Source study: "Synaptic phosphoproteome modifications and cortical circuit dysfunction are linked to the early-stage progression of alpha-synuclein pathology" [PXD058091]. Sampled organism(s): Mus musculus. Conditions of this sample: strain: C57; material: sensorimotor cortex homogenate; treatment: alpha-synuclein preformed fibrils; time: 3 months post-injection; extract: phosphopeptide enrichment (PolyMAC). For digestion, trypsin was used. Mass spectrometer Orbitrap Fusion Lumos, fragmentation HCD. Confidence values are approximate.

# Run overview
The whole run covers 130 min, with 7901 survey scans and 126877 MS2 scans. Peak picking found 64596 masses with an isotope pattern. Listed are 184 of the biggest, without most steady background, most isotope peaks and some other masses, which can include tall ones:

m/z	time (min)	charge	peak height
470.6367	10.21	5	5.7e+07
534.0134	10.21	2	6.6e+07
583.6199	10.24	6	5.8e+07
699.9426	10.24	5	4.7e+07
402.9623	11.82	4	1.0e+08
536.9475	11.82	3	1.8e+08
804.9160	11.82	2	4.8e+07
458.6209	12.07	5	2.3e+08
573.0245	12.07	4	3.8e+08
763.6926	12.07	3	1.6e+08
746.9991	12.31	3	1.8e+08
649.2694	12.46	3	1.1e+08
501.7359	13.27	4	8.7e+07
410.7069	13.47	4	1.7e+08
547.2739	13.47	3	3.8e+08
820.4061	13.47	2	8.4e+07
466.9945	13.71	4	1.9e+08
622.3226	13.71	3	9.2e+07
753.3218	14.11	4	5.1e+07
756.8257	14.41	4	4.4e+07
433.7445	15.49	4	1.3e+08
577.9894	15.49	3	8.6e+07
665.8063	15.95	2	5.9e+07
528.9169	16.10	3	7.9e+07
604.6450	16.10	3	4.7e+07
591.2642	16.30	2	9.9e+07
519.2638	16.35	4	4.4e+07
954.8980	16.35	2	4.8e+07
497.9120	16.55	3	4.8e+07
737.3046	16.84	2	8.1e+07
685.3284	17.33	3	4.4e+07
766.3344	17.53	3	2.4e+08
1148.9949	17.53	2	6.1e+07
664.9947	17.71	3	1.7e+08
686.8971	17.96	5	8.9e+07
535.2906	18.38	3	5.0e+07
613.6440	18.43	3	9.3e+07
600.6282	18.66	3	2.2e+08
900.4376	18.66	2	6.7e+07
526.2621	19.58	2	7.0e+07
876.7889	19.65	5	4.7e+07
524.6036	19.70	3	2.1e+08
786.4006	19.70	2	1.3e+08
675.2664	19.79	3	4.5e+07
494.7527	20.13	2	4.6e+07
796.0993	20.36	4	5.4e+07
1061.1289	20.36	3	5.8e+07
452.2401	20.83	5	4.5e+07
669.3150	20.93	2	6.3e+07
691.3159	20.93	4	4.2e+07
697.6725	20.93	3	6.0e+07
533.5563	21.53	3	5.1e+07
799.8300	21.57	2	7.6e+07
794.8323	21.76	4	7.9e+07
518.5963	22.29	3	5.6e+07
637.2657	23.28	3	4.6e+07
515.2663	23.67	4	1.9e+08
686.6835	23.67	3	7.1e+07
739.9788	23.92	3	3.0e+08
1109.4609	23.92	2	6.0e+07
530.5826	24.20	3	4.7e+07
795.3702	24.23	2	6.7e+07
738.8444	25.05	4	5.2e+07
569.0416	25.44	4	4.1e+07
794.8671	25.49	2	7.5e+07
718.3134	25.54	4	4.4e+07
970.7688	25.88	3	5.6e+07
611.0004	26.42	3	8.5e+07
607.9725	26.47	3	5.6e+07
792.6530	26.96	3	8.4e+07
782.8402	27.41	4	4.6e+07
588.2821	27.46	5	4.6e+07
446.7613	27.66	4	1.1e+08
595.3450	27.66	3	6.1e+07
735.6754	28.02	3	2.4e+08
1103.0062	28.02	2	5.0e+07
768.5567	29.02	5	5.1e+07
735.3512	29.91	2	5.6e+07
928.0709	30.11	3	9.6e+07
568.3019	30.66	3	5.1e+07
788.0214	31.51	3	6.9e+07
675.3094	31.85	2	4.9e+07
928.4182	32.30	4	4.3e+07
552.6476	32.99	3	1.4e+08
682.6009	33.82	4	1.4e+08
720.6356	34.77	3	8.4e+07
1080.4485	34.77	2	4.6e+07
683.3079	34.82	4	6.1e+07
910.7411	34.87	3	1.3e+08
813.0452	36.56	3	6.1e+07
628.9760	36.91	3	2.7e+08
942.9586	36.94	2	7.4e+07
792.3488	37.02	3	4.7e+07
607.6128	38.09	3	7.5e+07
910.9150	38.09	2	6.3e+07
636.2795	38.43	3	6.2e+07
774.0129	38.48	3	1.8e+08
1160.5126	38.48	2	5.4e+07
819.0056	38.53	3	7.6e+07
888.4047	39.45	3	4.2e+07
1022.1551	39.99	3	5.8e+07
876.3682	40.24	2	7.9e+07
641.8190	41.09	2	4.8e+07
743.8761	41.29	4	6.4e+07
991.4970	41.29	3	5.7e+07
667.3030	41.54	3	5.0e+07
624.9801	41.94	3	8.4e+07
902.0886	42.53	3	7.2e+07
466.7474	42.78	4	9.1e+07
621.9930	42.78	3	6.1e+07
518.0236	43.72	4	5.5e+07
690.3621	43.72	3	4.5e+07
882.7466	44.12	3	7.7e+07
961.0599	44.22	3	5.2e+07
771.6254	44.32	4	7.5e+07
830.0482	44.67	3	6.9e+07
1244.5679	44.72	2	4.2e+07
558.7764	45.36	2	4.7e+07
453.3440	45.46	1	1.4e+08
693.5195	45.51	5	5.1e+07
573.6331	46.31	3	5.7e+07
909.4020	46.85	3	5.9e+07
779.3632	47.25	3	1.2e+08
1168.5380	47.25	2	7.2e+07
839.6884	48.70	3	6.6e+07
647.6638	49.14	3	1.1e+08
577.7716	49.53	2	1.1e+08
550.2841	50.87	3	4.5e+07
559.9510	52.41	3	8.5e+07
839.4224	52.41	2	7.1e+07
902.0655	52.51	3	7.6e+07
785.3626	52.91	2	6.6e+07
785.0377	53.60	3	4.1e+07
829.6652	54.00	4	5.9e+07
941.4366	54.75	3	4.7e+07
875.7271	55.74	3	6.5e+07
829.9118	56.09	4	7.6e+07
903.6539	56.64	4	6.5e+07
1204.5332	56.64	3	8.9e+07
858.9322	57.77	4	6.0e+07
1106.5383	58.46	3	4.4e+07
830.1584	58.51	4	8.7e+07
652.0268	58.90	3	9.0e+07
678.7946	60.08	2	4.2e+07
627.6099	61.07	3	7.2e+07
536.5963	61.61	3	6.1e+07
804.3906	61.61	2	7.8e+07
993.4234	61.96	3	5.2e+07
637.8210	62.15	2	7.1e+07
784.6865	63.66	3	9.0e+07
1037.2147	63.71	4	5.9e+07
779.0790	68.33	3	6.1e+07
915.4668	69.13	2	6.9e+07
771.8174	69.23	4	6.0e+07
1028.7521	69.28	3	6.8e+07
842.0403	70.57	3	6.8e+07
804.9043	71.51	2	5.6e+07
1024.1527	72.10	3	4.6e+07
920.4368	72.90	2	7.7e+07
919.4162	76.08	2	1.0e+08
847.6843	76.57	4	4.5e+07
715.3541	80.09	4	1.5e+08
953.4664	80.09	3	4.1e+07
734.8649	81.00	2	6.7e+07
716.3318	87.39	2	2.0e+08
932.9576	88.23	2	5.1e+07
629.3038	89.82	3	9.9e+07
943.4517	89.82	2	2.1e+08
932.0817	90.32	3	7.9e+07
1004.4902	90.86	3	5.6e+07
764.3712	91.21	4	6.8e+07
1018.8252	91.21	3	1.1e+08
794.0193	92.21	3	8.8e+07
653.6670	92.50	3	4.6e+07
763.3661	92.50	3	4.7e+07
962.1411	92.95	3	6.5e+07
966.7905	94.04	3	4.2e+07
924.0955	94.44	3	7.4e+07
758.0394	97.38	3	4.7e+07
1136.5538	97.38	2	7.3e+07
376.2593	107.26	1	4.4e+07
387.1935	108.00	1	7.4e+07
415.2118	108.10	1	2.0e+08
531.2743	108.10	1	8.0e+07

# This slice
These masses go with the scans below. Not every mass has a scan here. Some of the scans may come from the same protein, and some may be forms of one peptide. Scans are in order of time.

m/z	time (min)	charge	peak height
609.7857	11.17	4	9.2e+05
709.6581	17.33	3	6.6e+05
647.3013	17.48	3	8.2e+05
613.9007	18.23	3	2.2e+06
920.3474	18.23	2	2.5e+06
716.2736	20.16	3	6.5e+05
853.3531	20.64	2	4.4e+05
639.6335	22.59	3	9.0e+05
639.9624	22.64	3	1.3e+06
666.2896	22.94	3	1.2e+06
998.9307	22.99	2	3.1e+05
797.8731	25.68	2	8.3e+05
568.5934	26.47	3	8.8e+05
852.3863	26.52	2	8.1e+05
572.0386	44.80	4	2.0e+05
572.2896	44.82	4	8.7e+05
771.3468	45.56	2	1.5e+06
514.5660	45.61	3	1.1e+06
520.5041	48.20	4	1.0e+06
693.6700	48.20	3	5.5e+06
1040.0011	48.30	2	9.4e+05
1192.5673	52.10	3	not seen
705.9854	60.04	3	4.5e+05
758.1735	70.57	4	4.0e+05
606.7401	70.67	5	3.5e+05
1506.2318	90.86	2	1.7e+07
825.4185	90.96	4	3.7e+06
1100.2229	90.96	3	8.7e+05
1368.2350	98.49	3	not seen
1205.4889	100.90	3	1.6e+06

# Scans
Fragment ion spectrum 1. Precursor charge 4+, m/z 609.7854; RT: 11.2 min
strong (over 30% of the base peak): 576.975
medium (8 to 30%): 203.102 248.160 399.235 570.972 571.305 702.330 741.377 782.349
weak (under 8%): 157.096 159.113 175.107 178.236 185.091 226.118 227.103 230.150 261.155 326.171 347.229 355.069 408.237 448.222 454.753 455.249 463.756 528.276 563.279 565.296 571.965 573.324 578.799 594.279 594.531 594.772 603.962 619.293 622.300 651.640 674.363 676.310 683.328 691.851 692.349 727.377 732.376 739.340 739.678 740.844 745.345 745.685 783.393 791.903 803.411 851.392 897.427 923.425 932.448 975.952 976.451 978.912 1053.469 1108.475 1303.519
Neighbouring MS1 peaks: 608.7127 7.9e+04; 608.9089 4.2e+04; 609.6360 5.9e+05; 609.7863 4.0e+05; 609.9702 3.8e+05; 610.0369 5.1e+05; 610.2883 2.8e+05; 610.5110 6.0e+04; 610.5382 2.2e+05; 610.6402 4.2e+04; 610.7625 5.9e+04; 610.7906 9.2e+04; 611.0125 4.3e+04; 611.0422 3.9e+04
Annotated peaks: [(261.16, "y2 +NK"), (851.39, "y7"), (676.31, "y11^2+"), (782.35, "y13^2+ +PD"), (932.45, "y16^2+ +ATK"), (975.95, "y17^2+ +S"), (683.33, "y18^3+ +P"), (702.33, "y19^3+ +G"), (203.10, "b2 +TT"), (923.43, "y16-H2O^2+"), (185.09, "b2-H2O"), (175.11, "a2"), (976.45, "y17^2+ isotope")]
Likeliest peptide: TTEGPSATKPDDKEQSKEMN(+0.98)NK - likely, 80% or TTEGPSATKPDDKEQSKEMNN(+0.98)K - long shot, 5% or anything else - long shot, 15%

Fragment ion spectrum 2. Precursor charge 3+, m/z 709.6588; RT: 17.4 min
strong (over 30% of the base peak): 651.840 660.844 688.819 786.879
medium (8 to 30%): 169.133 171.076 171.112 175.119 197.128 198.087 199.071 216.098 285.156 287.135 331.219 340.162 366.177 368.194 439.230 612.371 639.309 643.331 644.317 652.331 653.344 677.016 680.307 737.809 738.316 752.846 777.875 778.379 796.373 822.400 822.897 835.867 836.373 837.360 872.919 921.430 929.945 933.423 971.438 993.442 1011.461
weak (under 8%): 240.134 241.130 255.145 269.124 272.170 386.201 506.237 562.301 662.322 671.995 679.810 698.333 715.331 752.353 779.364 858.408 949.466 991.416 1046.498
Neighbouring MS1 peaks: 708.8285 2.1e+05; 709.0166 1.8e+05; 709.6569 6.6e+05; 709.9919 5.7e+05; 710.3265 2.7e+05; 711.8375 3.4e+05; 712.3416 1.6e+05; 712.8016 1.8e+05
Annotated peaks: [(175.12, "y1 +R"), (331.22, "y2 +R"), (662.32, "y5 +ESD"), (1011.46, "y8 +PHD"), (506.24, "y8^2+"), (737.81, "y12^2+"), (835.87, "y14^2+ +PV"), (171.11, "b2 +AV"), (285.16, "b3 +N"), (386.20, "b4 +T"), (644.32, "y5-H2O"), (993.44, "y8-H2O"), (688.82, "y12-H3PO4^2+"), (786.88, "y14-H3PO4^2+"), (822.40, "y15-H3PO4^2+"), (872.92, "y16-H3PO4^2+"), (929.95, "y17-H3PO4^2+"), (368.19, "b4-H2O"), (439.23, "b5-H2O"), (169.13, "int(PV-CO)"), (197.13, "int(PV)"), (198.09, "int(NT-H2O)"), (216.10, "int(NT)"), (269.12, "int(NTA-H2O)"), (287.14, "int(NTA)"), (738.32, "y12^2+ isotope"), (822.90, "y15-H3PO4^2+ isotope"), (836.37, "y14^2+ isotope")]
Likeliest peptide: AVNTAPVPGQT(+79.97)PHDESDRR - near certain, 98%

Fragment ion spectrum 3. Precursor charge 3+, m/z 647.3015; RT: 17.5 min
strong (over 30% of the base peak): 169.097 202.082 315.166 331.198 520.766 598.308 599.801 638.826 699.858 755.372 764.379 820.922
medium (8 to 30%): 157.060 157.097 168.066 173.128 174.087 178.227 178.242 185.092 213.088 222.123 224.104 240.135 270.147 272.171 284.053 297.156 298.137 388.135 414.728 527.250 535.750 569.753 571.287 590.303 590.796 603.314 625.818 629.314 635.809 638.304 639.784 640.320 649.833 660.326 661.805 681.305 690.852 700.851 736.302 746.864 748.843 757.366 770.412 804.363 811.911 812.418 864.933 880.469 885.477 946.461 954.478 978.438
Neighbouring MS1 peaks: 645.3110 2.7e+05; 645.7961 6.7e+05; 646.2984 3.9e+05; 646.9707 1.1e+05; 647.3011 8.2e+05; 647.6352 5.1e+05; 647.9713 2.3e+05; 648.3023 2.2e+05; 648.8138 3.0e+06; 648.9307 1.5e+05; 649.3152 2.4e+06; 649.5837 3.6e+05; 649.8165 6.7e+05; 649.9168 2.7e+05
Annotated peaks: [(569.75, "y10^2+"), (748.84, "y14^2+"), (202.08, "b2 +NS"), (315.17, "b3 +L"), (804.36, "b15^2+"), (414.73, "y8-H3PO4^2+"), (520.77, "y10-H3PO4^2+"), (571.29, "y11-H3PO4^2+"), (599.80, "y12-H3PO4^2+"), (639.78, "y12-H2O^2+"), (699.86, "y14-H3PO4^2+"), (764.38, "y15-H3PO4^2+"), (820.92, "y16-H3PO4^2+"), (297.16, "b3-H2O"), (298.14, "b3-NH3"), (527.25, "b5-H2O"), (755.37, "b15-H3PO4^2+"), (174.09, "a2"), (157.10, "int(VG)"), (185.09, "int(PD-CO)"), (213.09, "int(PD)")]
Likeliest peptide: NSLETVGTPDS(+79.97)GRGRGEK - very likely, 90%

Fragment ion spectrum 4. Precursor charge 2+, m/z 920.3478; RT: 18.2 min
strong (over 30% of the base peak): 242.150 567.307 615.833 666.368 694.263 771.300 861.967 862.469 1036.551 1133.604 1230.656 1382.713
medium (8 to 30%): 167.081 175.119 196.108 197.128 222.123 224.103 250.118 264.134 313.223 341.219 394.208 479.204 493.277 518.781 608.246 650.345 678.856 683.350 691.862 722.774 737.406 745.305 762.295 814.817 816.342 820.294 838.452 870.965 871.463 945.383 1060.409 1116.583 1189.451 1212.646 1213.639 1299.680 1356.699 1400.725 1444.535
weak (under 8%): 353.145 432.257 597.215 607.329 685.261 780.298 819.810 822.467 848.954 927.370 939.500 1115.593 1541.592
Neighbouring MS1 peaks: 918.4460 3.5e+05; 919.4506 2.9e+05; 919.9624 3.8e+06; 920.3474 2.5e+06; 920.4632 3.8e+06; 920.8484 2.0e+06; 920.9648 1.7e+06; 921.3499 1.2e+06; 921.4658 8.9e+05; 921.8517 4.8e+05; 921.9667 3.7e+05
Annotated peaks: [(175.12, "y1 +R"), (479.20, "y4 +GC(+57.02)S"), (608.25, "y5 +E"), (745.31, "y6 +H"), (816.34, "y7 +A"), (945.38, "y8 +E"), (1060.41, "y9 +D"), (1189.45, "y10 +E"), (820.29, "y14^2+"), (927.37, "y8-H2O"), (694.26, "y12-H3PO4^2+"), (1444.54, "y13-H3PO4"), (722.77, "y13-H3PO4^2+"), (1541.59, "y14-H3PO4"), (771.30, "y14-H3PO4^2+"), (814.82, "y15-H3PO4^2+")]
Likeliest peptide: LSPGS(+79.97)EEDEAHEGC(+57.02)SR - near certain, 99%

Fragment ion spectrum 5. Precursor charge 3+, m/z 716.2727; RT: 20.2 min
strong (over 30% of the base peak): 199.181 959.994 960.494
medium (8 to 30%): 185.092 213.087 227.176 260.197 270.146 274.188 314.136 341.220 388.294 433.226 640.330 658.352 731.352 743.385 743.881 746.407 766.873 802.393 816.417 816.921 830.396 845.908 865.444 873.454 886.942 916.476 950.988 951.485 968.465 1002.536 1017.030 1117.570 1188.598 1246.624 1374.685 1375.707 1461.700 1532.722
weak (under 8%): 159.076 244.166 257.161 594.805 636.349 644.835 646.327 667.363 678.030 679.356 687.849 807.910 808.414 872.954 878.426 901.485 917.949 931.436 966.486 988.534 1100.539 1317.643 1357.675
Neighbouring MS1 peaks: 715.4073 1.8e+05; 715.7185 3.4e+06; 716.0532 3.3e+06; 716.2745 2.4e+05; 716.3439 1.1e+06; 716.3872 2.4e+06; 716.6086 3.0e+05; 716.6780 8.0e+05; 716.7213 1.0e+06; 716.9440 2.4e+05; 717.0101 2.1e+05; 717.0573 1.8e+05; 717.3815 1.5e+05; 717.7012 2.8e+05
Annotated peaks: [(274.19, "y2 +VR"), (257.16, "y2-NH3")]
Likeliest peptide: SGPQC(+57.02)SSPTC(+57.02)QEET(+79.97)EDVR - long shot, 25% or SGPQC(+57.02)SS(+79.97)PTC(+57.02)QEETEDVR - long shot, 20% or S(+79.97)GPQC(+57.02)SSPTC(+57.02)QEETEDVR - long shot, 5% or SGPQC(+57.02)S(+79.97)SPTC(+57.02)QEETEDVR - long shot, 5% or anything else - toss-up, 45%

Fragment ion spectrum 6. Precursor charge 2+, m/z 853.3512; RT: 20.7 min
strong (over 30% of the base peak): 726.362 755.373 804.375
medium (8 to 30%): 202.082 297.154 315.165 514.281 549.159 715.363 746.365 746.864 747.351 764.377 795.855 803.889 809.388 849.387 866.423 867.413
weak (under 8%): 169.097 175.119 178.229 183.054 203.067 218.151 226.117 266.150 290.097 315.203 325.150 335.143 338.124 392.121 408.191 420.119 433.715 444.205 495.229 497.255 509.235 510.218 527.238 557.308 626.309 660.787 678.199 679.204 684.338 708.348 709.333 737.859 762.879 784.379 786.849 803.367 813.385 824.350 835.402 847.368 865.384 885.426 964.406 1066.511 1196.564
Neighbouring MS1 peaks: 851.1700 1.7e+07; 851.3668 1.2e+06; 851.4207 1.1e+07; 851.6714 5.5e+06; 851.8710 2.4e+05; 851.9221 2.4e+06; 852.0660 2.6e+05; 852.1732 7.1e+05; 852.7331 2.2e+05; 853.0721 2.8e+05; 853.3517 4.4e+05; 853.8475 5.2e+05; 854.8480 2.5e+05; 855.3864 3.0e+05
Annotated peaks: [(175.12, "y1 +R"), (824.35, "y7"), (202.08, "b2 +NS"), (315.17, "b3 +L"), (444.21, "b4 +E"), (514.28, "y5-H3PO4"), (726.36, "y7-H3PO4"), (964.41, "y9-H3PO4"), (747.35, "y14-H3PO4^2+"), (297.15, "b3-H2O"), (527.24, "b5-H2O"), (626.31, "b6-H2O"), (784.38, "b8-H3PO4"), (804.38, "precursor-H3PO4^2+")]
Likeliest peptide: NSLETVGT(+79.97)PDS(+79.97)GRGR - very likely, 90% or NSLET(+79.97)VGTPDS(+79.97)GRGR - long shot, 5%

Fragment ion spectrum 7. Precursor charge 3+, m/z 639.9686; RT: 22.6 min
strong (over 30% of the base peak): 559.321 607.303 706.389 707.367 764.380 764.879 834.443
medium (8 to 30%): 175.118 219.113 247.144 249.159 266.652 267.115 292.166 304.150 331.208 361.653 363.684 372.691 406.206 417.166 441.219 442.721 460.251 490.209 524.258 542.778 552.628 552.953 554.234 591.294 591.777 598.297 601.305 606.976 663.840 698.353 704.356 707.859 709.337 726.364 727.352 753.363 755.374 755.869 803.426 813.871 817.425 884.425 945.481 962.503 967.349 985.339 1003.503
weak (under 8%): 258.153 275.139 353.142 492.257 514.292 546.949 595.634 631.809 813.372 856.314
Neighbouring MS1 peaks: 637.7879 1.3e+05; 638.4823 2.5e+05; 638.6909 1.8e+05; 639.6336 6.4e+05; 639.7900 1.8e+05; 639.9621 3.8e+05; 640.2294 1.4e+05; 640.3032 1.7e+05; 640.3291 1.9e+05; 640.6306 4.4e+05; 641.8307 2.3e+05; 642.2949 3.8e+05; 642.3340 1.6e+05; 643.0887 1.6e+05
Annotated peaks: [(175.12, "y1 +R"), (266.65, "y5^2+"), (372.69, "y7^2+ +PD"), (591.78, "y11^2+"), (813.37, "y15^2+"), (292.17, "b2 +YK"), (406.21, "b3 +N"), (514.29, "y5-H2O"), (726.36, "y7-H2O"), (727.35, "y7-NH3"), (363.68, "y7-H2O^2+"), (884.43, "y9-H3PO4"), (442.72, "y9-H3PO4^2+"), (492.26, "y10-H3PO4^2+"), (542.78, "y11-H3PO4^2+"), (607.30, "y12-H3PO4^2+"), (663.84, "y13-H3PO4^2+"), (707.37, "y14-H3PO4^2+"), (764.38, "y15-H3PO4^2+"), (275.14, "b2-NH3"), (606.98, "precursor-H3PO4^3+"), (764.88, "y15-H3PO4^2+ isotope"), (813.87, "y15^2+ isotope")]
Likeliest peptide: YKNSLETVGT(+79.97)PDSGRGR isolated at M+1 - very likely, 95%

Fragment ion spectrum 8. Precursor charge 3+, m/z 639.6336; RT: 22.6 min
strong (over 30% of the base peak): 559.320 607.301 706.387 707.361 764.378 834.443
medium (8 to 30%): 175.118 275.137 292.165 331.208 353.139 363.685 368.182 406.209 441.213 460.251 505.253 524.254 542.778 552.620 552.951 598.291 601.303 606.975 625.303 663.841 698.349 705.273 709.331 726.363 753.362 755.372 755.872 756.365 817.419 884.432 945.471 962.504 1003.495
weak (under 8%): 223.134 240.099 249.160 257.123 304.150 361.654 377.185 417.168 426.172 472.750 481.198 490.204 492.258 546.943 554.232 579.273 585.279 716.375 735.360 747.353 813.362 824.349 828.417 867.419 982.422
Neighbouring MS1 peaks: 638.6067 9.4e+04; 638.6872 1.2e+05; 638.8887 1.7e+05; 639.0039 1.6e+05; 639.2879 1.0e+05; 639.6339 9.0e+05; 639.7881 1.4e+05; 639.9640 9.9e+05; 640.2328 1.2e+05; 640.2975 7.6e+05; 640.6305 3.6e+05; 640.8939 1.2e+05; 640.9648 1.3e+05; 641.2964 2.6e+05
Annotated peaks: [(175.12, "y1 +R"), (223.13, "y4^2+ +GRG"), (824.35, "y7 +PDS(+79.97)"), (982.42, "y9 +GT"), (813.36, "y15^2+"), (585.28, "y16^3+ +K"), (292.17, "b2 +YK"), (406.21, "b3 +N"), (735.36, "b6 +SLE"), (368.18, "b6^2+"), (726.36, "y7-H3PO4"), (363.69, "y7-H3PO4^2+"), (884.43, "y9-H3PO4"), (492.26, "y10-H3PO4^2+"), (542.78, "y11-H3PO4^2+"), (607.30, "y12-H3PO4^2+"), (663.84, "y13-H3PO4^2+"), (707.36, "y14-H3PO4^2+"), (747.35, "y14-H2O^2+"), (764.38, "y15-H3PO4^2+"), (828.42, "y16-H3PO4^2+"), (275.14, "b2-NH3"), (606.98, "precursor-H3PO4^3+")]
Likeliest peptide: YKNSLETVGTPDS(+79.97)GRGR - very likely, 90% or YKNSLETVGT(+79.97)PDSGRGR - long shot, 5%

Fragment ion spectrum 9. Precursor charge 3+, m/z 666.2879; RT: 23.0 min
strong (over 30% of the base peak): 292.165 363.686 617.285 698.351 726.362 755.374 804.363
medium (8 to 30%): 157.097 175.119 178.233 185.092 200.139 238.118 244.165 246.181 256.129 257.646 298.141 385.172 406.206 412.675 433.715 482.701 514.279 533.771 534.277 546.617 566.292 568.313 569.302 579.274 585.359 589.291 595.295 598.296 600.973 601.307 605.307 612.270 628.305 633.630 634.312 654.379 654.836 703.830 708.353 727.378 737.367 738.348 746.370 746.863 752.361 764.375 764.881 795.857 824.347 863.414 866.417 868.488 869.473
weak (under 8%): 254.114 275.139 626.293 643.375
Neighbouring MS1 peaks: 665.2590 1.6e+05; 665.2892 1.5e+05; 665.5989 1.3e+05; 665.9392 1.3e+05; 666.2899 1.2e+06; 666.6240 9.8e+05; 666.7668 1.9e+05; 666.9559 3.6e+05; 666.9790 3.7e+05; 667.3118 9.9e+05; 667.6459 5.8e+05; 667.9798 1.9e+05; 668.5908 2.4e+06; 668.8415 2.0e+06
Relative to scan 8, the neutral mass is about 79.96 Da heavier. The peaks in common include scan 8's b2, b3, y1 and y7.
Annotated peaks: [(175.12, "y1 +R"), (612.27, "y5"), (824.35, "y7 +PD"), (412.68, "y7^2+"), (292.17, "b2 +YK"), (406.21, "b3 +N"), (514.28, "y5-H3PO4"), (257.65, "y5-H3PO4^2+"), (726.36, "y7-H3PO4"), (363.69, "y7-H3PO4^2+"), (482.70, "y9-H3PO4^2+"), (703.83, "y13-H3PO4^2+"), (804.36, "y15-H3PO4^2+"), (275.14, "b2-NH3"), (238.12, "b4-H2O^2+"), (589.29, "b5-NH3"), (633.63, "precursor-H3PO4^3+")]
Likeliest peptide: YKNSLETVGT(+79.97)PDS(+79.97)GRGR - very likely, 90%

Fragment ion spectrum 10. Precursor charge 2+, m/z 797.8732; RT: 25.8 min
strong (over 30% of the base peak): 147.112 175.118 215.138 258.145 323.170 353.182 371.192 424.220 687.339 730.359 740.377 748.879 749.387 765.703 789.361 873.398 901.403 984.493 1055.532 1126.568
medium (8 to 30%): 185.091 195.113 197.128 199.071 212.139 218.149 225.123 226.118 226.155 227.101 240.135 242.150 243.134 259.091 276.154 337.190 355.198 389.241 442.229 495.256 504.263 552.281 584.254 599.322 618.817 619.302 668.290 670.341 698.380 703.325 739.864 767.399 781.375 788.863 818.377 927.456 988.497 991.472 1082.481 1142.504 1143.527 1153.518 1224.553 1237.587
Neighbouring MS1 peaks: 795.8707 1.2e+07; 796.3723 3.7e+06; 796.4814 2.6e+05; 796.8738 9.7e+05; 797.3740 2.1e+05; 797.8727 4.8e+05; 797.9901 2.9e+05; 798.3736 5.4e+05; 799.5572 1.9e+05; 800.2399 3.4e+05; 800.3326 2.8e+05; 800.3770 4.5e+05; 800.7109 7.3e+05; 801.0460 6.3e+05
Annotated peaks: [(147.11, "y1 +K"), (276.15, "y2 +E"), (389.24, "y3 +L"), (504.26, "y4 +D"), (730.36, "y6 +PE"), (1082.48, "y9 +GKS(+79.97)"), (1153.52, "y10 +A"), (1224.55, "y11 +A"), (243.13, "b2 +EL"), (371.19, "b3 +Q"), (442.23, "b4 +A"), (698.38, "b7 +AGK"), (258.15, "y2-H2O"), (984.49, "y9-H3PO4"), (1055.53, "y10-H3PO4"), (1126.57, "y11-H3PO4"), (668.29, "y12-NH3^2+"), (225.12, "b2-H2O"), (353.18, "b3-H2O"), (424.22, "b4-H2O"), (495.26, "b5-H2O"), (552.28, "b6-H2O"), (767.40, "b8-H3PO4"), (215.14, "a2"), (748.88, "precursor-H3PO4^2+"), (788.86, "precursor-H2O^2+"), (789.36, "precursor-NH3^2+"), (227.10, "int(PE)"), (242.15, "int(LQ)"), (584.25, "int(PEDLE)")]
Likeliest peptide: ELQAAGKS(+79.97)PEDLEK - near certain, 99%

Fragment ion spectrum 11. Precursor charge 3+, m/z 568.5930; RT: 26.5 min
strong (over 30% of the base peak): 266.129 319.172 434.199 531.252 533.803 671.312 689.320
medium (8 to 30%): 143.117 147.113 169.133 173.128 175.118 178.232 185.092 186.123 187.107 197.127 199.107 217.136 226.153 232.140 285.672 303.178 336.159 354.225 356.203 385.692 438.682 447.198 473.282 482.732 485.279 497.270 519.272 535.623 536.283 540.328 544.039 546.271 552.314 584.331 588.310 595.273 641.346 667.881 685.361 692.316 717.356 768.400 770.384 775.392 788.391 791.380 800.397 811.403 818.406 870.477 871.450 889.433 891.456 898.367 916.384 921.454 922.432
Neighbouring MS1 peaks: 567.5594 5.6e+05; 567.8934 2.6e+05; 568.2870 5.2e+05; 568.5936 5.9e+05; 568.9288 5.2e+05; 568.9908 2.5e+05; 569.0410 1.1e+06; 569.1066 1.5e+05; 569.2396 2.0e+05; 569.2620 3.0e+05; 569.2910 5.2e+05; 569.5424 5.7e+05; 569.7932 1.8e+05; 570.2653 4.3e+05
Relative to scan 9, the neutral mass is about 293.08 Da lighter. Recurring here: that scan's y1. Moved by the same mass, divided by the ion's charge: scan 9's y7 to 531.25 (y5 here), y7^2+ to 266.13 (y5^2+ here).
Annotated peaks: [(175.12, "y1 +R"), (232.14, "y2 +G"), (319.17, "y3 +S"), (434.20, "y4 +D"), (531.25, "y5 +P"), (266.13, "y5^2+"), (689.32, "y7 +GT"), (788.39, "y8 +V"), (889.43, "y9 +T"), (916.38, "b7"), (671.31, "y7-H2O"), (336.16, "y7-H2O^2+"), (770.38, "y8-H2O"), (385.69, "y8-H2O^2+"), (588.31, "b5-H3PO4"), (717.36, "b6-H3PO4"), (818.41, "b7-H3PO4"), (898.37, "b7-H2O"), (199.11, "int(TP)")]
Likeliest peptide: YKNS(+79.97)LETVGTPDSGR - near certain, 99%

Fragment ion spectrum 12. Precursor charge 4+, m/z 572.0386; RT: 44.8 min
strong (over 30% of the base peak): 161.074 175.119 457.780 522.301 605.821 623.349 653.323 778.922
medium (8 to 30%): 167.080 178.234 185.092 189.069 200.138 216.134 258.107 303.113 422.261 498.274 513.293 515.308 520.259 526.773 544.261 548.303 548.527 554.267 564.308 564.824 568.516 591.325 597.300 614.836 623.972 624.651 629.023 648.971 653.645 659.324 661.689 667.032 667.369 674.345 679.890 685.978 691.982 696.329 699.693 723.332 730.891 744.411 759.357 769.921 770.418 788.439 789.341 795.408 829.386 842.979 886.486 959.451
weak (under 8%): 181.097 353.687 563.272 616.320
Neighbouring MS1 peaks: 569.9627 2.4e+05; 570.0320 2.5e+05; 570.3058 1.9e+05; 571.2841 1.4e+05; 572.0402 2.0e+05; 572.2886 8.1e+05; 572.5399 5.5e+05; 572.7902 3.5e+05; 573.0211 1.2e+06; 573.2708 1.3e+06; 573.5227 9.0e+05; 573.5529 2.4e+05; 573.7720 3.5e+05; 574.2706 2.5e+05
Annotated peaks: [(175.12, "y1 +R"), (515.31, "y4 +PSR"), (422.26, "y7^2+ +SLK"), (457.78, "y8^2+ +A"), (522.30, "y9^2+ +E"), (623.35, "y11^2+ +TT"), (679.89, "y12^2+ +I"), (744.41, "y13^2+ +E"), (699.69, "y18^3+"), (189.07, "b2 +GM"), (303.11, "b3 +N"), (498.27, "y4-NH3"), (513.29, "y9-H2O^2+"), (564.31, "y10-NH3^2+"), (614.84, "y11-NH3^2+"), (778.92, "y14-H3PO4^2+"), (886.49, "y16-H3PO4^2+"), (829.39, "b8-H3PO4"), (161.07, "a2"), (167.08, "int(PS-H2O)"), (185.09, "int(PS)"), (216.13, "int(SK)")]
Likeliest peptide: GMNISKS(+79.97)EITTEASLKPSRR - very likely, 95%

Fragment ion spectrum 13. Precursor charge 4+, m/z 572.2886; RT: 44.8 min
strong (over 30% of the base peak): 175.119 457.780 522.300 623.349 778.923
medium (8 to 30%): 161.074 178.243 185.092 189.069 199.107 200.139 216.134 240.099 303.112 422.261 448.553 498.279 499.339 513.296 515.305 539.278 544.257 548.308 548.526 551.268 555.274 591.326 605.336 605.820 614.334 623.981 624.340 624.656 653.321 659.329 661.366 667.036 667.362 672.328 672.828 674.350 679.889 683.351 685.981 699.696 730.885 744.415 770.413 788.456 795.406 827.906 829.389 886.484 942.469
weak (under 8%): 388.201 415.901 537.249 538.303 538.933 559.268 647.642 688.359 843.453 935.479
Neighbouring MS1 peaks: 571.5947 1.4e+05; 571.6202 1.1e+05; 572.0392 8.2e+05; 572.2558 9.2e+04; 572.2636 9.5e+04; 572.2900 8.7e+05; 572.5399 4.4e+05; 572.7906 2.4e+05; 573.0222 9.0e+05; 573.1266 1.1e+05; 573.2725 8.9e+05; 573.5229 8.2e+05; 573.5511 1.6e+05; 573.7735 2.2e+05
Annotated peaks: [(175.12, "y1 +R"), (515.31, "y4 +PSR"), (422.26, "y7^2+ +SLK"), (457.78, "y8^2+ +A"), (522.30, "y9^2+ +E"), (623.35, "y11^2+ +TT"), (415.90, "y11^3+"), (679.89, "y12^2+ +I"), (744.42, "y13^2+ +E"), (827.91, "y14^2+ +S(+79.97)"), (935.48, "y16^2+ +SK"), (623.98, "y16^3+"), (699.70, "y18^3+ +NI"), (189.07, "b2 +GM"), (303.11, "b3 +N"), (498.28, "y4-NH3"), (513.30, "y9-H2O^2+"), (778.92, "y14-H3PO4^2+"), (886.48, "y16-H3PO4^2+"), (829.39, "b8-H3PO4"), (942.47, "b9-H3PO4"), (672.83, "b13-H3PO4^2+"), (161.07, "a2"), (185.09, "int(PS)"), (216.13, "int(SK)")]
Likeliest peptide: GMNISKS(+79.97)EITTEASLKPSRR isolated at M+1 - near certain, 98%

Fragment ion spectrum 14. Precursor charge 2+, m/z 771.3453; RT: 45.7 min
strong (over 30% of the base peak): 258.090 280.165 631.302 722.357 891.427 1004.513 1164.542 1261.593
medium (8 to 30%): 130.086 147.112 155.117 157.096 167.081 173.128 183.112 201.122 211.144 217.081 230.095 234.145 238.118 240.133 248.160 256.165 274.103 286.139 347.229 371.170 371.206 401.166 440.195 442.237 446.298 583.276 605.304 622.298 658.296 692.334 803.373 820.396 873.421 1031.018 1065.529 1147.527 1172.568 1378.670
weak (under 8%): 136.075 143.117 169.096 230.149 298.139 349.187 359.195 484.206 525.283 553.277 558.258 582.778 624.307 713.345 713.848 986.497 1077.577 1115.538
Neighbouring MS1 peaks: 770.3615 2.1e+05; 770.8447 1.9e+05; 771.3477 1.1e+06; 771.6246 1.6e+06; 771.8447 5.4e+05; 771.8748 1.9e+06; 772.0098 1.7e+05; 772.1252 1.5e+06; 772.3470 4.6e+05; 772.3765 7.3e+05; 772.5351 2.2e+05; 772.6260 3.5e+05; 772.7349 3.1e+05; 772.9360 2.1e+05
Annotated peaks: [(147.11, "y1 +K"), (234.15, "y2 +S"), (371.21, "y3 +H"), (442.24, "y4 +A"), (605.30, "y5 +Y"), (692.33, "y6 +S"), (820.40, "y7 +Q"), (891.43, "y8 +A"), (1004.51, "y9 +L"), (1164.54, "y10 +C(+57.02)"), (582.78, "y10^2+"), (1261.59, "y11 +P"), (631.30, "y11^2+"), (130.09, "y1-NH3"), (803.37, "y7-NH3"), (873.42, "y8-H2O"), (986.50, "y9-H2O"), (1147.53, "y10-NH3"), (622.30, "y11-H2O^2+"), (183.11, "b2-H3PO4"), (280.17, "b3-H3PO4"), (440.20, "b4-H3PO4"), (553.28, "b5-H3PO4"), (624.31, "b6-H3PO4"), (722.36, "precursor-H3PO4^2+"), (211.14, "int(LP)"), (230.10, "int(PC(+57.02)-CO)"), (258.09, "int(PC(+57.02))"), (136.08, "imm(Y)"), (583.28, "y10^2+ isotope")]
Likeliest peptide: S(+79.97)LPC(+57.02)LAQSYAHSK - near certain, 99%

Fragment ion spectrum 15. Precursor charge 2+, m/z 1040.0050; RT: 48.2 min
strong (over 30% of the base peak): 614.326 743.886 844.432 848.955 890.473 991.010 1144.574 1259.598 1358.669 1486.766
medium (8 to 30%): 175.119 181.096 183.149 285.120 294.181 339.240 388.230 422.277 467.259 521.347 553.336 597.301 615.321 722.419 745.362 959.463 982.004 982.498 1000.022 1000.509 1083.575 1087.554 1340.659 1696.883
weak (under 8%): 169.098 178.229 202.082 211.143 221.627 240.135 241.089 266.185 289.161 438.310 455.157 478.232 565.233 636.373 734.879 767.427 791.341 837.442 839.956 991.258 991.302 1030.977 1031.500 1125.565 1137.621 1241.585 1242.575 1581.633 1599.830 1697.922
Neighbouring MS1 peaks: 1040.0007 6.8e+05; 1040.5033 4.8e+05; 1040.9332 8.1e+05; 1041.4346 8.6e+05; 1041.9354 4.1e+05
Annotated peaks: [(175.12, "y1 +R"), (289.16, "y2 +N"), (388.23, "y3 +V"), (614.33, "y5 +PE"), (745.36, "y6 +M"), (844.43, "y7 +V"), (959.46, "y8 +D"), (1087.55, "y9 +K"), (1144.57, "y10 +G"), (1259.60, "y11 +D"), (1358.67, "y12 +V"), (1486.77, "y13 +K"), (743.89, "y13^2+"), (848.96, "y15^2+ +PI"), (202.08, "b2 +SN"), (597.30, "y5-NH3"), (1241.59, "y11-H2O"), (1242.58, "y11-NH3"), (1340.66, "y12-H2O"), (734.88, "y13-H2O^2+"), (839.96, "y15-H2O^2+"), (890.47, "y16-H3PO4^2+"), (285.12, "b3-H3PO4"), (722.42, "b7-H3PO4"), (837.44, "b8-H3PO4"), (991.01, "precursor-H3PO4^2+"), (183.15, "int(PI-CO)"), (211.14, "int(PI)"), (339.24, "int(PIK)"), (553.34, "int(PIKVD)")]
Likeliest peptide: SNT(+79.97)PIKVDGKDVMPEVNR - near certain, 99%

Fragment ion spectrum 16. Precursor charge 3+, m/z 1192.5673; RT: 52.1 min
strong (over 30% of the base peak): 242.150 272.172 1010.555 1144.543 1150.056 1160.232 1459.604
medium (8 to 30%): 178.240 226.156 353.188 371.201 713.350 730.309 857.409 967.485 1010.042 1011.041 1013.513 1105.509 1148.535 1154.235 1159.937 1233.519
Annotated peaks: [(371.20, "y3 +HSK"), (713.35, "y7"), (857.41, "y9 +GS"), (1233.52, "y12 +SC(+57.02)E"), (1459.60, "y14 +PE"), (730.31, "y14^2+"), (1150.06, "y22^2+"), (242.15, "b2 +LQ"), (353.19, "b3-H2O"), (1144.54, "b10-H2O"), (1010.04, "b19-H3PO4^2+"), (226.16, "int(PK)")]
Likeliest peptide: LQES(+79.97)PKLSQAN(+0.98)GTRDIILAPESC(+57.02)EGSPSSAHSK - toss-up, 50% or LQES(+79.97)PKLSQANGTRDIILAPESC(+57.02)EGSPSSAHSK isolated at M+1 - long shot, 5% or anything else - toss-up, 45%

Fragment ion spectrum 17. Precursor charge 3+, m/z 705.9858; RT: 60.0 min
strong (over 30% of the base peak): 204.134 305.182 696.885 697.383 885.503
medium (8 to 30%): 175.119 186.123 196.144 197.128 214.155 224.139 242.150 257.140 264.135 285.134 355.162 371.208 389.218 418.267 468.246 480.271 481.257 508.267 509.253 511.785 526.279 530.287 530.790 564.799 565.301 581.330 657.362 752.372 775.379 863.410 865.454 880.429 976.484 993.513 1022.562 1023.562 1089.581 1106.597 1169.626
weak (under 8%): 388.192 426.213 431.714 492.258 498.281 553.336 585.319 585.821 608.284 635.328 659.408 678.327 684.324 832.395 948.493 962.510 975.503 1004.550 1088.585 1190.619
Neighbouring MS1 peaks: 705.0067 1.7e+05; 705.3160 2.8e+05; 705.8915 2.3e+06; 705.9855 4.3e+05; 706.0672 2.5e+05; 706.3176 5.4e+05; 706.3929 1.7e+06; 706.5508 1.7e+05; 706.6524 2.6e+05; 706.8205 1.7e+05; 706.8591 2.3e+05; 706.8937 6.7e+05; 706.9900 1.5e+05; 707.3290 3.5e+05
Annotated peaks: [(175.12, "y1 +R"), (492.26, "y4 +SVM"), (678.33, "y6 +AD"), (775.38, "y7 +P"), (388.19, "y7^2+"), (832.40, "y8 +G")]
Likeliest peptide: SGLGLGAASASTS(+79.97)GSGPADSVMR - long shot, 15% or SGLGLGAASAS(+79.97)TSGSGPADSVMR - long shot, 10% or SGLGLGAASASTSGS(+79.97)GPADSVMR - long shot, 10% or SGLGLGAAS(+79.97)ASTSGSGPADSVMR - long shot, 10% or anything else - toss-up, 55%
Likely co-fragmented peptide: QLFHPEQLITGK (2+), giving y2 204.13, b2 242.15, y3 305.18, b3 389.22, y4 418.27, b4 526.28, y6 659.41, b6 752.37, b7 880.43, y8 885.50, b8 993.51, y9 1022.56, b9 1106.60, y10 1169.63

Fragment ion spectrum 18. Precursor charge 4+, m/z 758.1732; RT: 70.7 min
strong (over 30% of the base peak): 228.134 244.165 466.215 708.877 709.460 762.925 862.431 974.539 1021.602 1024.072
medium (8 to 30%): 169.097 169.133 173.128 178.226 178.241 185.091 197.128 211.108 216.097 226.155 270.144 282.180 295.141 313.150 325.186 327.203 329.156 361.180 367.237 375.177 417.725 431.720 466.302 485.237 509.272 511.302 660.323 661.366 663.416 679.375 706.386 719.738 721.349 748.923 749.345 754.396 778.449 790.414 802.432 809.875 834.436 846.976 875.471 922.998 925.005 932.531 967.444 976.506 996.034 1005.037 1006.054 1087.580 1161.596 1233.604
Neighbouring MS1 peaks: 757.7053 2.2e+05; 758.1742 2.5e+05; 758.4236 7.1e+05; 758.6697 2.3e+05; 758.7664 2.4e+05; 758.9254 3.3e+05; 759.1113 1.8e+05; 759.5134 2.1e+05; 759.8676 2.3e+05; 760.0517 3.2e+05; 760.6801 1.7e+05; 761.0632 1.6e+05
Annotated peaks: [(244.17, "y2 +PK"), (709.46, "y7"), (1021.60, "y10 +PSQ"), (511.30, "y10^2+"), (329.16, "b3 +RGD"), (466.22, "b4 +H"), (749.35, "b6 +PW"), (375.18, "b6^2+"), (862.43, "b7 +I"), (431.72, "b7^2+"), (1087.58, "b9 +PK"), (706.39, "b12^2+ +PVQ"), (762.93, "b13^2+ +I"), (846.98, "b15^2+ +PA"), (1005.04, "b18^2+ +TSQ"), (226.16, "y2-H2O"), (996.03, "b18-H2O^2+"), (721.35, "a6"), (834.44, "a7"), (169.10, "int(PA)"), (169.13, "int(PV-CO)"), (185.09, "int(PS)"), (197.13, "int(PV)"), (216.10, "int(SQ)"), (228.13, "int(VQ)"), (270.14, "int(PAT)"), (282.18, "int(IPA)"), (295.14, "int(SQP-H2O)"), (313.15, "int(SQP)"), (325.19, "int(PVQ)"), (466.30, "int(PVLGV)"), (485.24, "int(PATSQ)"), (509.27, "int(PSQPV)"), (663.42, "int(PKPVQI)")]
Likeliest peptide: RGDHPWIPKPVQIPATSQPSQPVLGVPK - very likely, 90%

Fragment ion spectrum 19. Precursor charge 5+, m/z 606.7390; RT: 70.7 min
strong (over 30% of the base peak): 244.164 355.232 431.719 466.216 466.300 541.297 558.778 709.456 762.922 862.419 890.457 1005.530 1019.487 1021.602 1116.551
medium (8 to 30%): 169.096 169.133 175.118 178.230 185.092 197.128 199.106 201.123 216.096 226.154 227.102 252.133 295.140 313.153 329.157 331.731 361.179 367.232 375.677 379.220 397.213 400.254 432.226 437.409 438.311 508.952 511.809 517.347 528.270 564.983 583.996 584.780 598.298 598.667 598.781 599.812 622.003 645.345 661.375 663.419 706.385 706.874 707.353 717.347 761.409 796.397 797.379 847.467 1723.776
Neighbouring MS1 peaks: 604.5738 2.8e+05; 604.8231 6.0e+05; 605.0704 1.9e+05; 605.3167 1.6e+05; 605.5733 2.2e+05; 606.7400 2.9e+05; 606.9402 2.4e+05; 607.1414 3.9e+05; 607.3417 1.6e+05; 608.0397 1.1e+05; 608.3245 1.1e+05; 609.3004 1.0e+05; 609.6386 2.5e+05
The same neutral mass as scan 18, at another charge and at about the same time. Recurring here: scan 18's b4, b7, b7^2+, b12^2+, b13^2+, y2, y7 and y10.
Annotated peaks: [(244.16, "y2 +PK"), (400.25, "y4 +GV"), (709.46, "y7 +PVL"), (355.23, "y7^2+"), (1021.60, "y10 +PSQ"), (329.16, "b3 +RGD"), (466.22, "b4 +H"), (862.42, "b7 +PWI"), (431.72, "b7^2+"), (706.39, "b12^2+"), (762.92, "b13^2+ +I"), (508.95, "b13^3+"), (541.30, "b14^3+ +P"), (564.98, "b15^3+ +A"), (598.67, "b16^3+ +T"), (226.15, "y2-H2O"), (295.14, "int(SQP-H2O)"), (313.15, "int(SQP)"), (367.23, "int(PVLG)"), (466.30, "int(PVLGV)"), (663.42, "int(PKPVQI)")]
Likeliest peptide: RGDHPWIPKPVQIPATSQPSQPVLGVPK - very likely, 90%

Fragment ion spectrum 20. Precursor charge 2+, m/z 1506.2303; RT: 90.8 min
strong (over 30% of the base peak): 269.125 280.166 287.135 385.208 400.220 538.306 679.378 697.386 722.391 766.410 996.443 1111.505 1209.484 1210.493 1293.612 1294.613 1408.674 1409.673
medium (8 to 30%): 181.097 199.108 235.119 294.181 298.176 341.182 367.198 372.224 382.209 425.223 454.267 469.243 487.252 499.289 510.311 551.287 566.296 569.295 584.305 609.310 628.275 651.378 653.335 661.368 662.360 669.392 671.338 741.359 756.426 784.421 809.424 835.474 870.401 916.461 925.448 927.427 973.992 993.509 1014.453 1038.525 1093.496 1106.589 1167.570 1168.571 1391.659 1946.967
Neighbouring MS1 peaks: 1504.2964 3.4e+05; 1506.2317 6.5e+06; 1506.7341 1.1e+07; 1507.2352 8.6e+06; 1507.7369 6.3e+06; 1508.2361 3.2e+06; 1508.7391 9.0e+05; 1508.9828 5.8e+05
Annotated peaks: [(1209.48, "y10"), (287.14, "b3 +GTQ"), (400.22, "b4 +L"), (697.39, "b7 +PTV"), (784.42, "b8 +S"), (1014.45, "y9-H3PO4"), (1111.51, "y10-H3PO4"), (1408.67, "y13-H3PO4"), (269.13, "b3-H2O"), (382.21, "b4-H2O"), (679.38, "b7-H2O"), (766.41, "b8-H2O"), (372.22, "a4"), (669.39, "a7"), (756.43, "a8"), (280.17, "int(PTV-H2O)"), (294.18, "int(PPV)"), (298.18, "int(PTV)"), (385.21, "int(PTVS)"), (425.22, "int(PPVM)"), (538.31, "int(PPVMI)"), (569.30, "int(PTVSPS)"), (609.31, "int(PSPPVM)"), (1210.49, "y10 isotope"), (1409.67, "y13-H3PO4 isotope")]
Likeliest peptide: GTQLPTVSPSPPVMIPTVPHT(+79.97)EYIEGSP - likely, 70% or GTQLPTVSPSPPVMIPTVPHTEYIEGS(+79.97)P - long shot, 15%

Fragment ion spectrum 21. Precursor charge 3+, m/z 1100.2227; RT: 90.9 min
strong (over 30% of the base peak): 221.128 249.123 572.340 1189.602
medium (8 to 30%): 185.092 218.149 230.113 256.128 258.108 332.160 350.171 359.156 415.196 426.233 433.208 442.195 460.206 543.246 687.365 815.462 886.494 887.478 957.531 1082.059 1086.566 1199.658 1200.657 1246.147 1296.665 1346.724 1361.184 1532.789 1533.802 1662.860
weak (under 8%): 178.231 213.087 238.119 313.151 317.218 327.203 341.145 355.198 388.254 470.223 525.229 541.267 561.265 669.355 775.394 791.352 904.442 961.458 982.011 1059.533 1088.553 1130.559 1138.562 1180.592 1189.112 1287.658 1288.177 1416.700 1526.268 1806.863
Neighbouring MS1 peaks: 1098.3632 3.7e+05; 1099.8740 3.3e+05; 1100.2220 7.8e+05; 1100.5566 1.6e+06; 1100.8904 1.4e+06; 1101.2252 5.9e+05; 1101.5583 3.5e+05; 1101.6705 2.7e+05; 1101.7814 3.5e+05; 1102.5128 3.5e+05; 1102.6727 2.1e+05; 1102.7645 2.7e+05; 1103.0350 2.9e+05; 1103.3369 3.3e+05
Annotated peaks: [(218.15, "y2 +AK"), (317.22, "y3 +V"), (388.25, "y4 +A"), (572.34, "y6 +PS"), (687.37, "y7 +D"), (815.46, "y8 +K"), (886.49, "y9 +A"), (957.53, "y10 +A"), (1086.57, "y11 +E"), (1199.66, "y12 +L"), (1346.72, "y13 +F"), (1532.79, "y14 +W"), (1138.56, "y21^2+"), (1189.11, "y22^2+ +T"), (249.12, "b2 +TF"), (350.17, "b3 +T"), (669.36, "y7-H2O"), (1180.59, "y22-NH3^2+"), (1287.66, "y24-NH3^2+"), (332.16, "b3-H2O"), (433.21, "b4-H2O"), (561.27, "b5-H2O"), (791.35, "b7-H2O"), (904.44, "b8-H2O"), (221.13, "a2"), (185.09, "int(PS)"), (213.09, "int(DP)"), (230.11, "int(TQ)"), (238.12, "int(PSA-H2O)"), (256.13, "int(PSA)"), (258.11, "int(QE)"), (341.15, "int(TQE-H2O)"), (355.20, "int(PSAV)"), (359.16, "int(TQE)"), (426.23, "int(PSAVA)"), (1200.66, "y12 isotope"), (1533.80, "y14 isotope")]
Likeliest peptide: TFTTQETITNAETAKEWFLEAAKDPSAVAK - near certain, 99%

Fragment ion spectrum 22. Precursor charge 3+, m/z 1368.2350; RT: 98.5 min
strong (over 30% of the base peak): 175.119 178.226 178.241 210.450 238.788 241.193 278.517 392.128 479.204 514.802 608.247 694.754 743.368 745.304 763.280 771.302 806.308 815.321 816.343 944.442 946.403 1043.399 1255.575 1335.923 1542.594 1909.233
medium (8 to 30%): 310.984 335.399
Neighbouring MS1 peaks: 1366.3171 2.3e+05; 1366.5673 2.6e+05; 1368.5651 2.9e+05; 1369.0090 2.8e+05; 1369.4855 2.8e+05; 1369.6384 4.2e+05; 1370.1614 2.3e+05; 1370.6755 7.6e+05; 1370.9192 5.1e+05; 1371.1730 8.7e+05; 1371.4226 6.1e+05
Annotated peaks: [(175.12, "y1 +R"), (479.20, "y4 +GC(+57.02)S"), (608.25, "y5 +E"), (745.30, "y6 +H"), (816.34, "y7 +A"), (1043.40, "b9"), (1255.58, "b11 +LV"), (771.30, "y14-H3PO4^2+"), (743.37, "b7-H3PO4")]
Likeliest peptide: TETRS(+79.97)SVSDLVNSLTSEMLMLSPGS(+79.97)EEDEAHEGC(+57.02)SR isolated at M+2 - long shot, 20% or TETRSS(+79.97)VSDLVNSLTSEMLMLSPGS(+79.97)EEDEAHEGC(+57.02)SR isolated at M+2 - long shot, 15% or TET(+79.97)RSSVSDLVNSLTSEMLMLSPGS(+79.97)EEDEAHEGC(+57.02)SR isolated at M+2 - long shot, 10% or T(+79.97)ETRSSVSDLVNSLTSEMLMLSPGS(+79.97)EEDEAHEGC(+57.02)SR isolated at M+2 - long shot, 5% or anything else - toss-up, 50%

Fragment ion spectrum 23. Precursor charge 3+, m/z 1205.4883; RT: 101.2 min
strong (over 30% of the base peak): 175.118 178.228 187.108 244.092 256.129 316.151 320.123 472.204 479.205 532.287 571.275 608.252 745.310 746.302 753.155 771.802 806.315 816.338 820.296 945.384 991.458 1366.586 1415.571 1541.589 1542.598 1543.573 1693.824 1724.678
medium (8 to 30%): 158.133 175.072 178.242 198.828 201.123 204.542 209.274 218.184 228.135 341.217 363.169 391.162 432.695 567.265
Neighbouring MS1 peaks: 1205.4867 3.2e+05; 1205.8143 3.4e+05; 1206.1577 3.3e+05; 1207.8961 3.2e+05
Annotated peaks: [(175.12, "y1 +R"), (479.21, "y4 +GC(+57.02)S"), (608.25, "y5 +E"), (745.31, "y6 +H"), (816.34, "y7 +A"), (945.38, "y8 +E"), (820.30, "y14^2+"), (175.07, "b2 +SS"), (1541.59, "y14-H3PO4"), (256.13, "b3-H2O"), (571.28, "b6-H2O"), (316.15, "int(SDL)"), (1542.60, "y14-H3PO4 isotope")]
Likeliest peptide: SSVSDLVNSLTSEMLMLS(+79.97)PGS(+79.97)EEDEAHEGC(+57.02)SR isolated at M+1 - likely, 70% or anything else - long shot, 30%

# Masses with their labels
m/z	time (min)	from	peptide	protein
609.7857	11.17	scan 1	TTEGPSATKPDDKEQSKEMN(+0.98)NK (site uncertain)	Map6
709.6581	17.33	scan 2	AVNTAPVPGQT(+79.97)PHDESDRR	Syt7 (or a close relative)
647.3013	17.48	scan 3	NSLETVGTPDS(+79.97)GRGRGEK	Syt7 (or a close relative)
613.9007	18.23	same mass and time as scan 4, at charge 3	LSPGS(+79.97)EEDEAHEGC(+57.02)SR	Syt7 (or a close relative)
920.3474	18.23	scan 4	LSPGS(+79.97)EEDEAHEGC(+57.02)SR	Syt7 (or a close relative)
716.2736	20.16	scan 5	SGPQC(+57.02)SSPTC(+57.02)QEET(+79.97)EDVR (only a guess)	Palmd, if the peptide is right
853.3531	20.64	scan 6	NSLETVGT(+79.97)PDS(+79.97)GRGR (site uncertain)	Syt7 (or a close relative)
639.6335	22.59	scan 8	YKNSLETVGTPDS(+79.97)GRGR (site uncertain)	Syt7 (or a close relative)
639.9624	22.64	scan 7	YKNSLETVGT(+79.97)PDSGRGR isolated at M+1	Syt7 (or a close relative)
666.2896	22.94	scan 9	YKNSLETVGT(+79.97)PDS(+79.97)GRGR	Syt7 (or a close relative)
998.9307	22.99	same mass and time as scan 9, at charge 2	YKNSLETVGT(+79.97)PDS(+79.97)GRGR	Syt7 (or a close relative)
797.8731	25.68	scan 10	ELQAAGKS(+79.97)PEDLEK	Gpi
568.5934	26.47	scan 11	YKNS(+79.97)LETVGTPDSGR	Syt7 (or a close relative)
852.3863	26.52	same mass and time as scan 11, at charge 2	YKNS(+79.97)LETVGTPDSGR	Syt7 (or a close relative)
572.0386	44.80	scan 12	GMNISKS(+79.97)EITTEASLKPSRR	Ano3
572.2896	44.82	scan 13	GMNISKS(+79.97)EITTEASLKPSRR isolated at M+1	Ano3
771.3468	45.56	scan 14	S(+79.97)LPC(+57.02)LAQSYAHSK	Ano3
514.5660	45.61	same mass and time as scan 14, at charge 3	S(+79.97)LPC(+57.02)LAQSYAHSK	Ano3
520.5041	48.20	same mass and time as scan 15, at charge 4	SNT(+79.97)PIKVDGKDVMPEVNR	Gpi
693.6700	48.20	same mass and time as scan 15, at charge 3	SNT(+79.97)PIKVDGKDVMPEVNR	Gpi
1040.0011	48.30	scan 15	SNT(+79.97)PIKVDGKDVMPEVNR	Gpi
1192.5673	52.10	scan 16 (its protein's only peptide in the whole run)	LQES(+79.97)PKLSQAN(+0.98)GTRDIILAPESC(+57.02)EGSPSSAHSK (uncertain)	Llgl1, if the peptide is right (rests on one peptide)
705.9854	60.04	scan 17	SGLGLGAASASTS(+79.97)GSGPADSVMR (only a guess)	Map6, if the peptide is right
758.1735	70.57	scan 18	RGDHPWIPKPVQIPATSQPSQPVLGVPK	Map6
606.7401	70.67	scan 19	RGDHPWIPKPVQIPATSQPSQPVLGVPK	Map6
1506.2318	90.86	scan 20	GTQLPTVSPSPPVMIPTVPHT(+79.97)EYIEGSP (site uncertain)	Map6
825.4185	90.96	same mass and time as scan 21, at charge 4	TFTTQETITNAETAKEWFLEAAKDPSAVAK	Gpi
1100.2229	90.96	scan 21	TFTTQETITNAETAKEWFLEAAKDPSAVAK	Gpi
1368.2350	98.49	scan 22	TETRS(+79.97)SVSDLVNSLTSEMLMLSPGS(+79.97)EEDEAHEGC(+57.02)SR isolated at M+2 (only a guess)	Syt7 (or a close relative), if the peptide is right
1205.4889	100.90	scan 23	SSVSDLVNSLTSEMLMLS(+79.97)PGS(+79.97)EEDEAHEGC(+57.02)SR isolated at M+1 (uncertain)	Syt7 (or a close relative), if the peptide is right

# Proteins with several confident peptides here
- Scans 1, 18, 19 and 20: 3 peptides of Microtubule-associated protein 6 (Map6, Q7TSJ2). These scans cover residues 166-193, 541-562 and 879-906 of its 906 residues. Scan 17 may belong here too.
- Scans 2, 3, 4, 6, 7, 8, 9 and 11: 6 peptides of Isoform 4 of Synaptotagmin-7 (Syt7, Q9R0N7-4). These scans cover residues 49-68, 243-261 and 282-297 of its 567 residues. Each could also come from a close relative. Scans 22 and 23 may belong here too.
- Scans 10, 15 and 21: 3 peptides of Glucose-6-phosphate isomerase (Gpi, P06745). These scans cover residues 107-124, 212-241 and 448-461 of its 558 residues.
- Scans 12, 13 and 14: 2 peptides of Anoctamin-3 (Ano3, A2AHL1). These scans cover residues 16-48 of its 981 residues.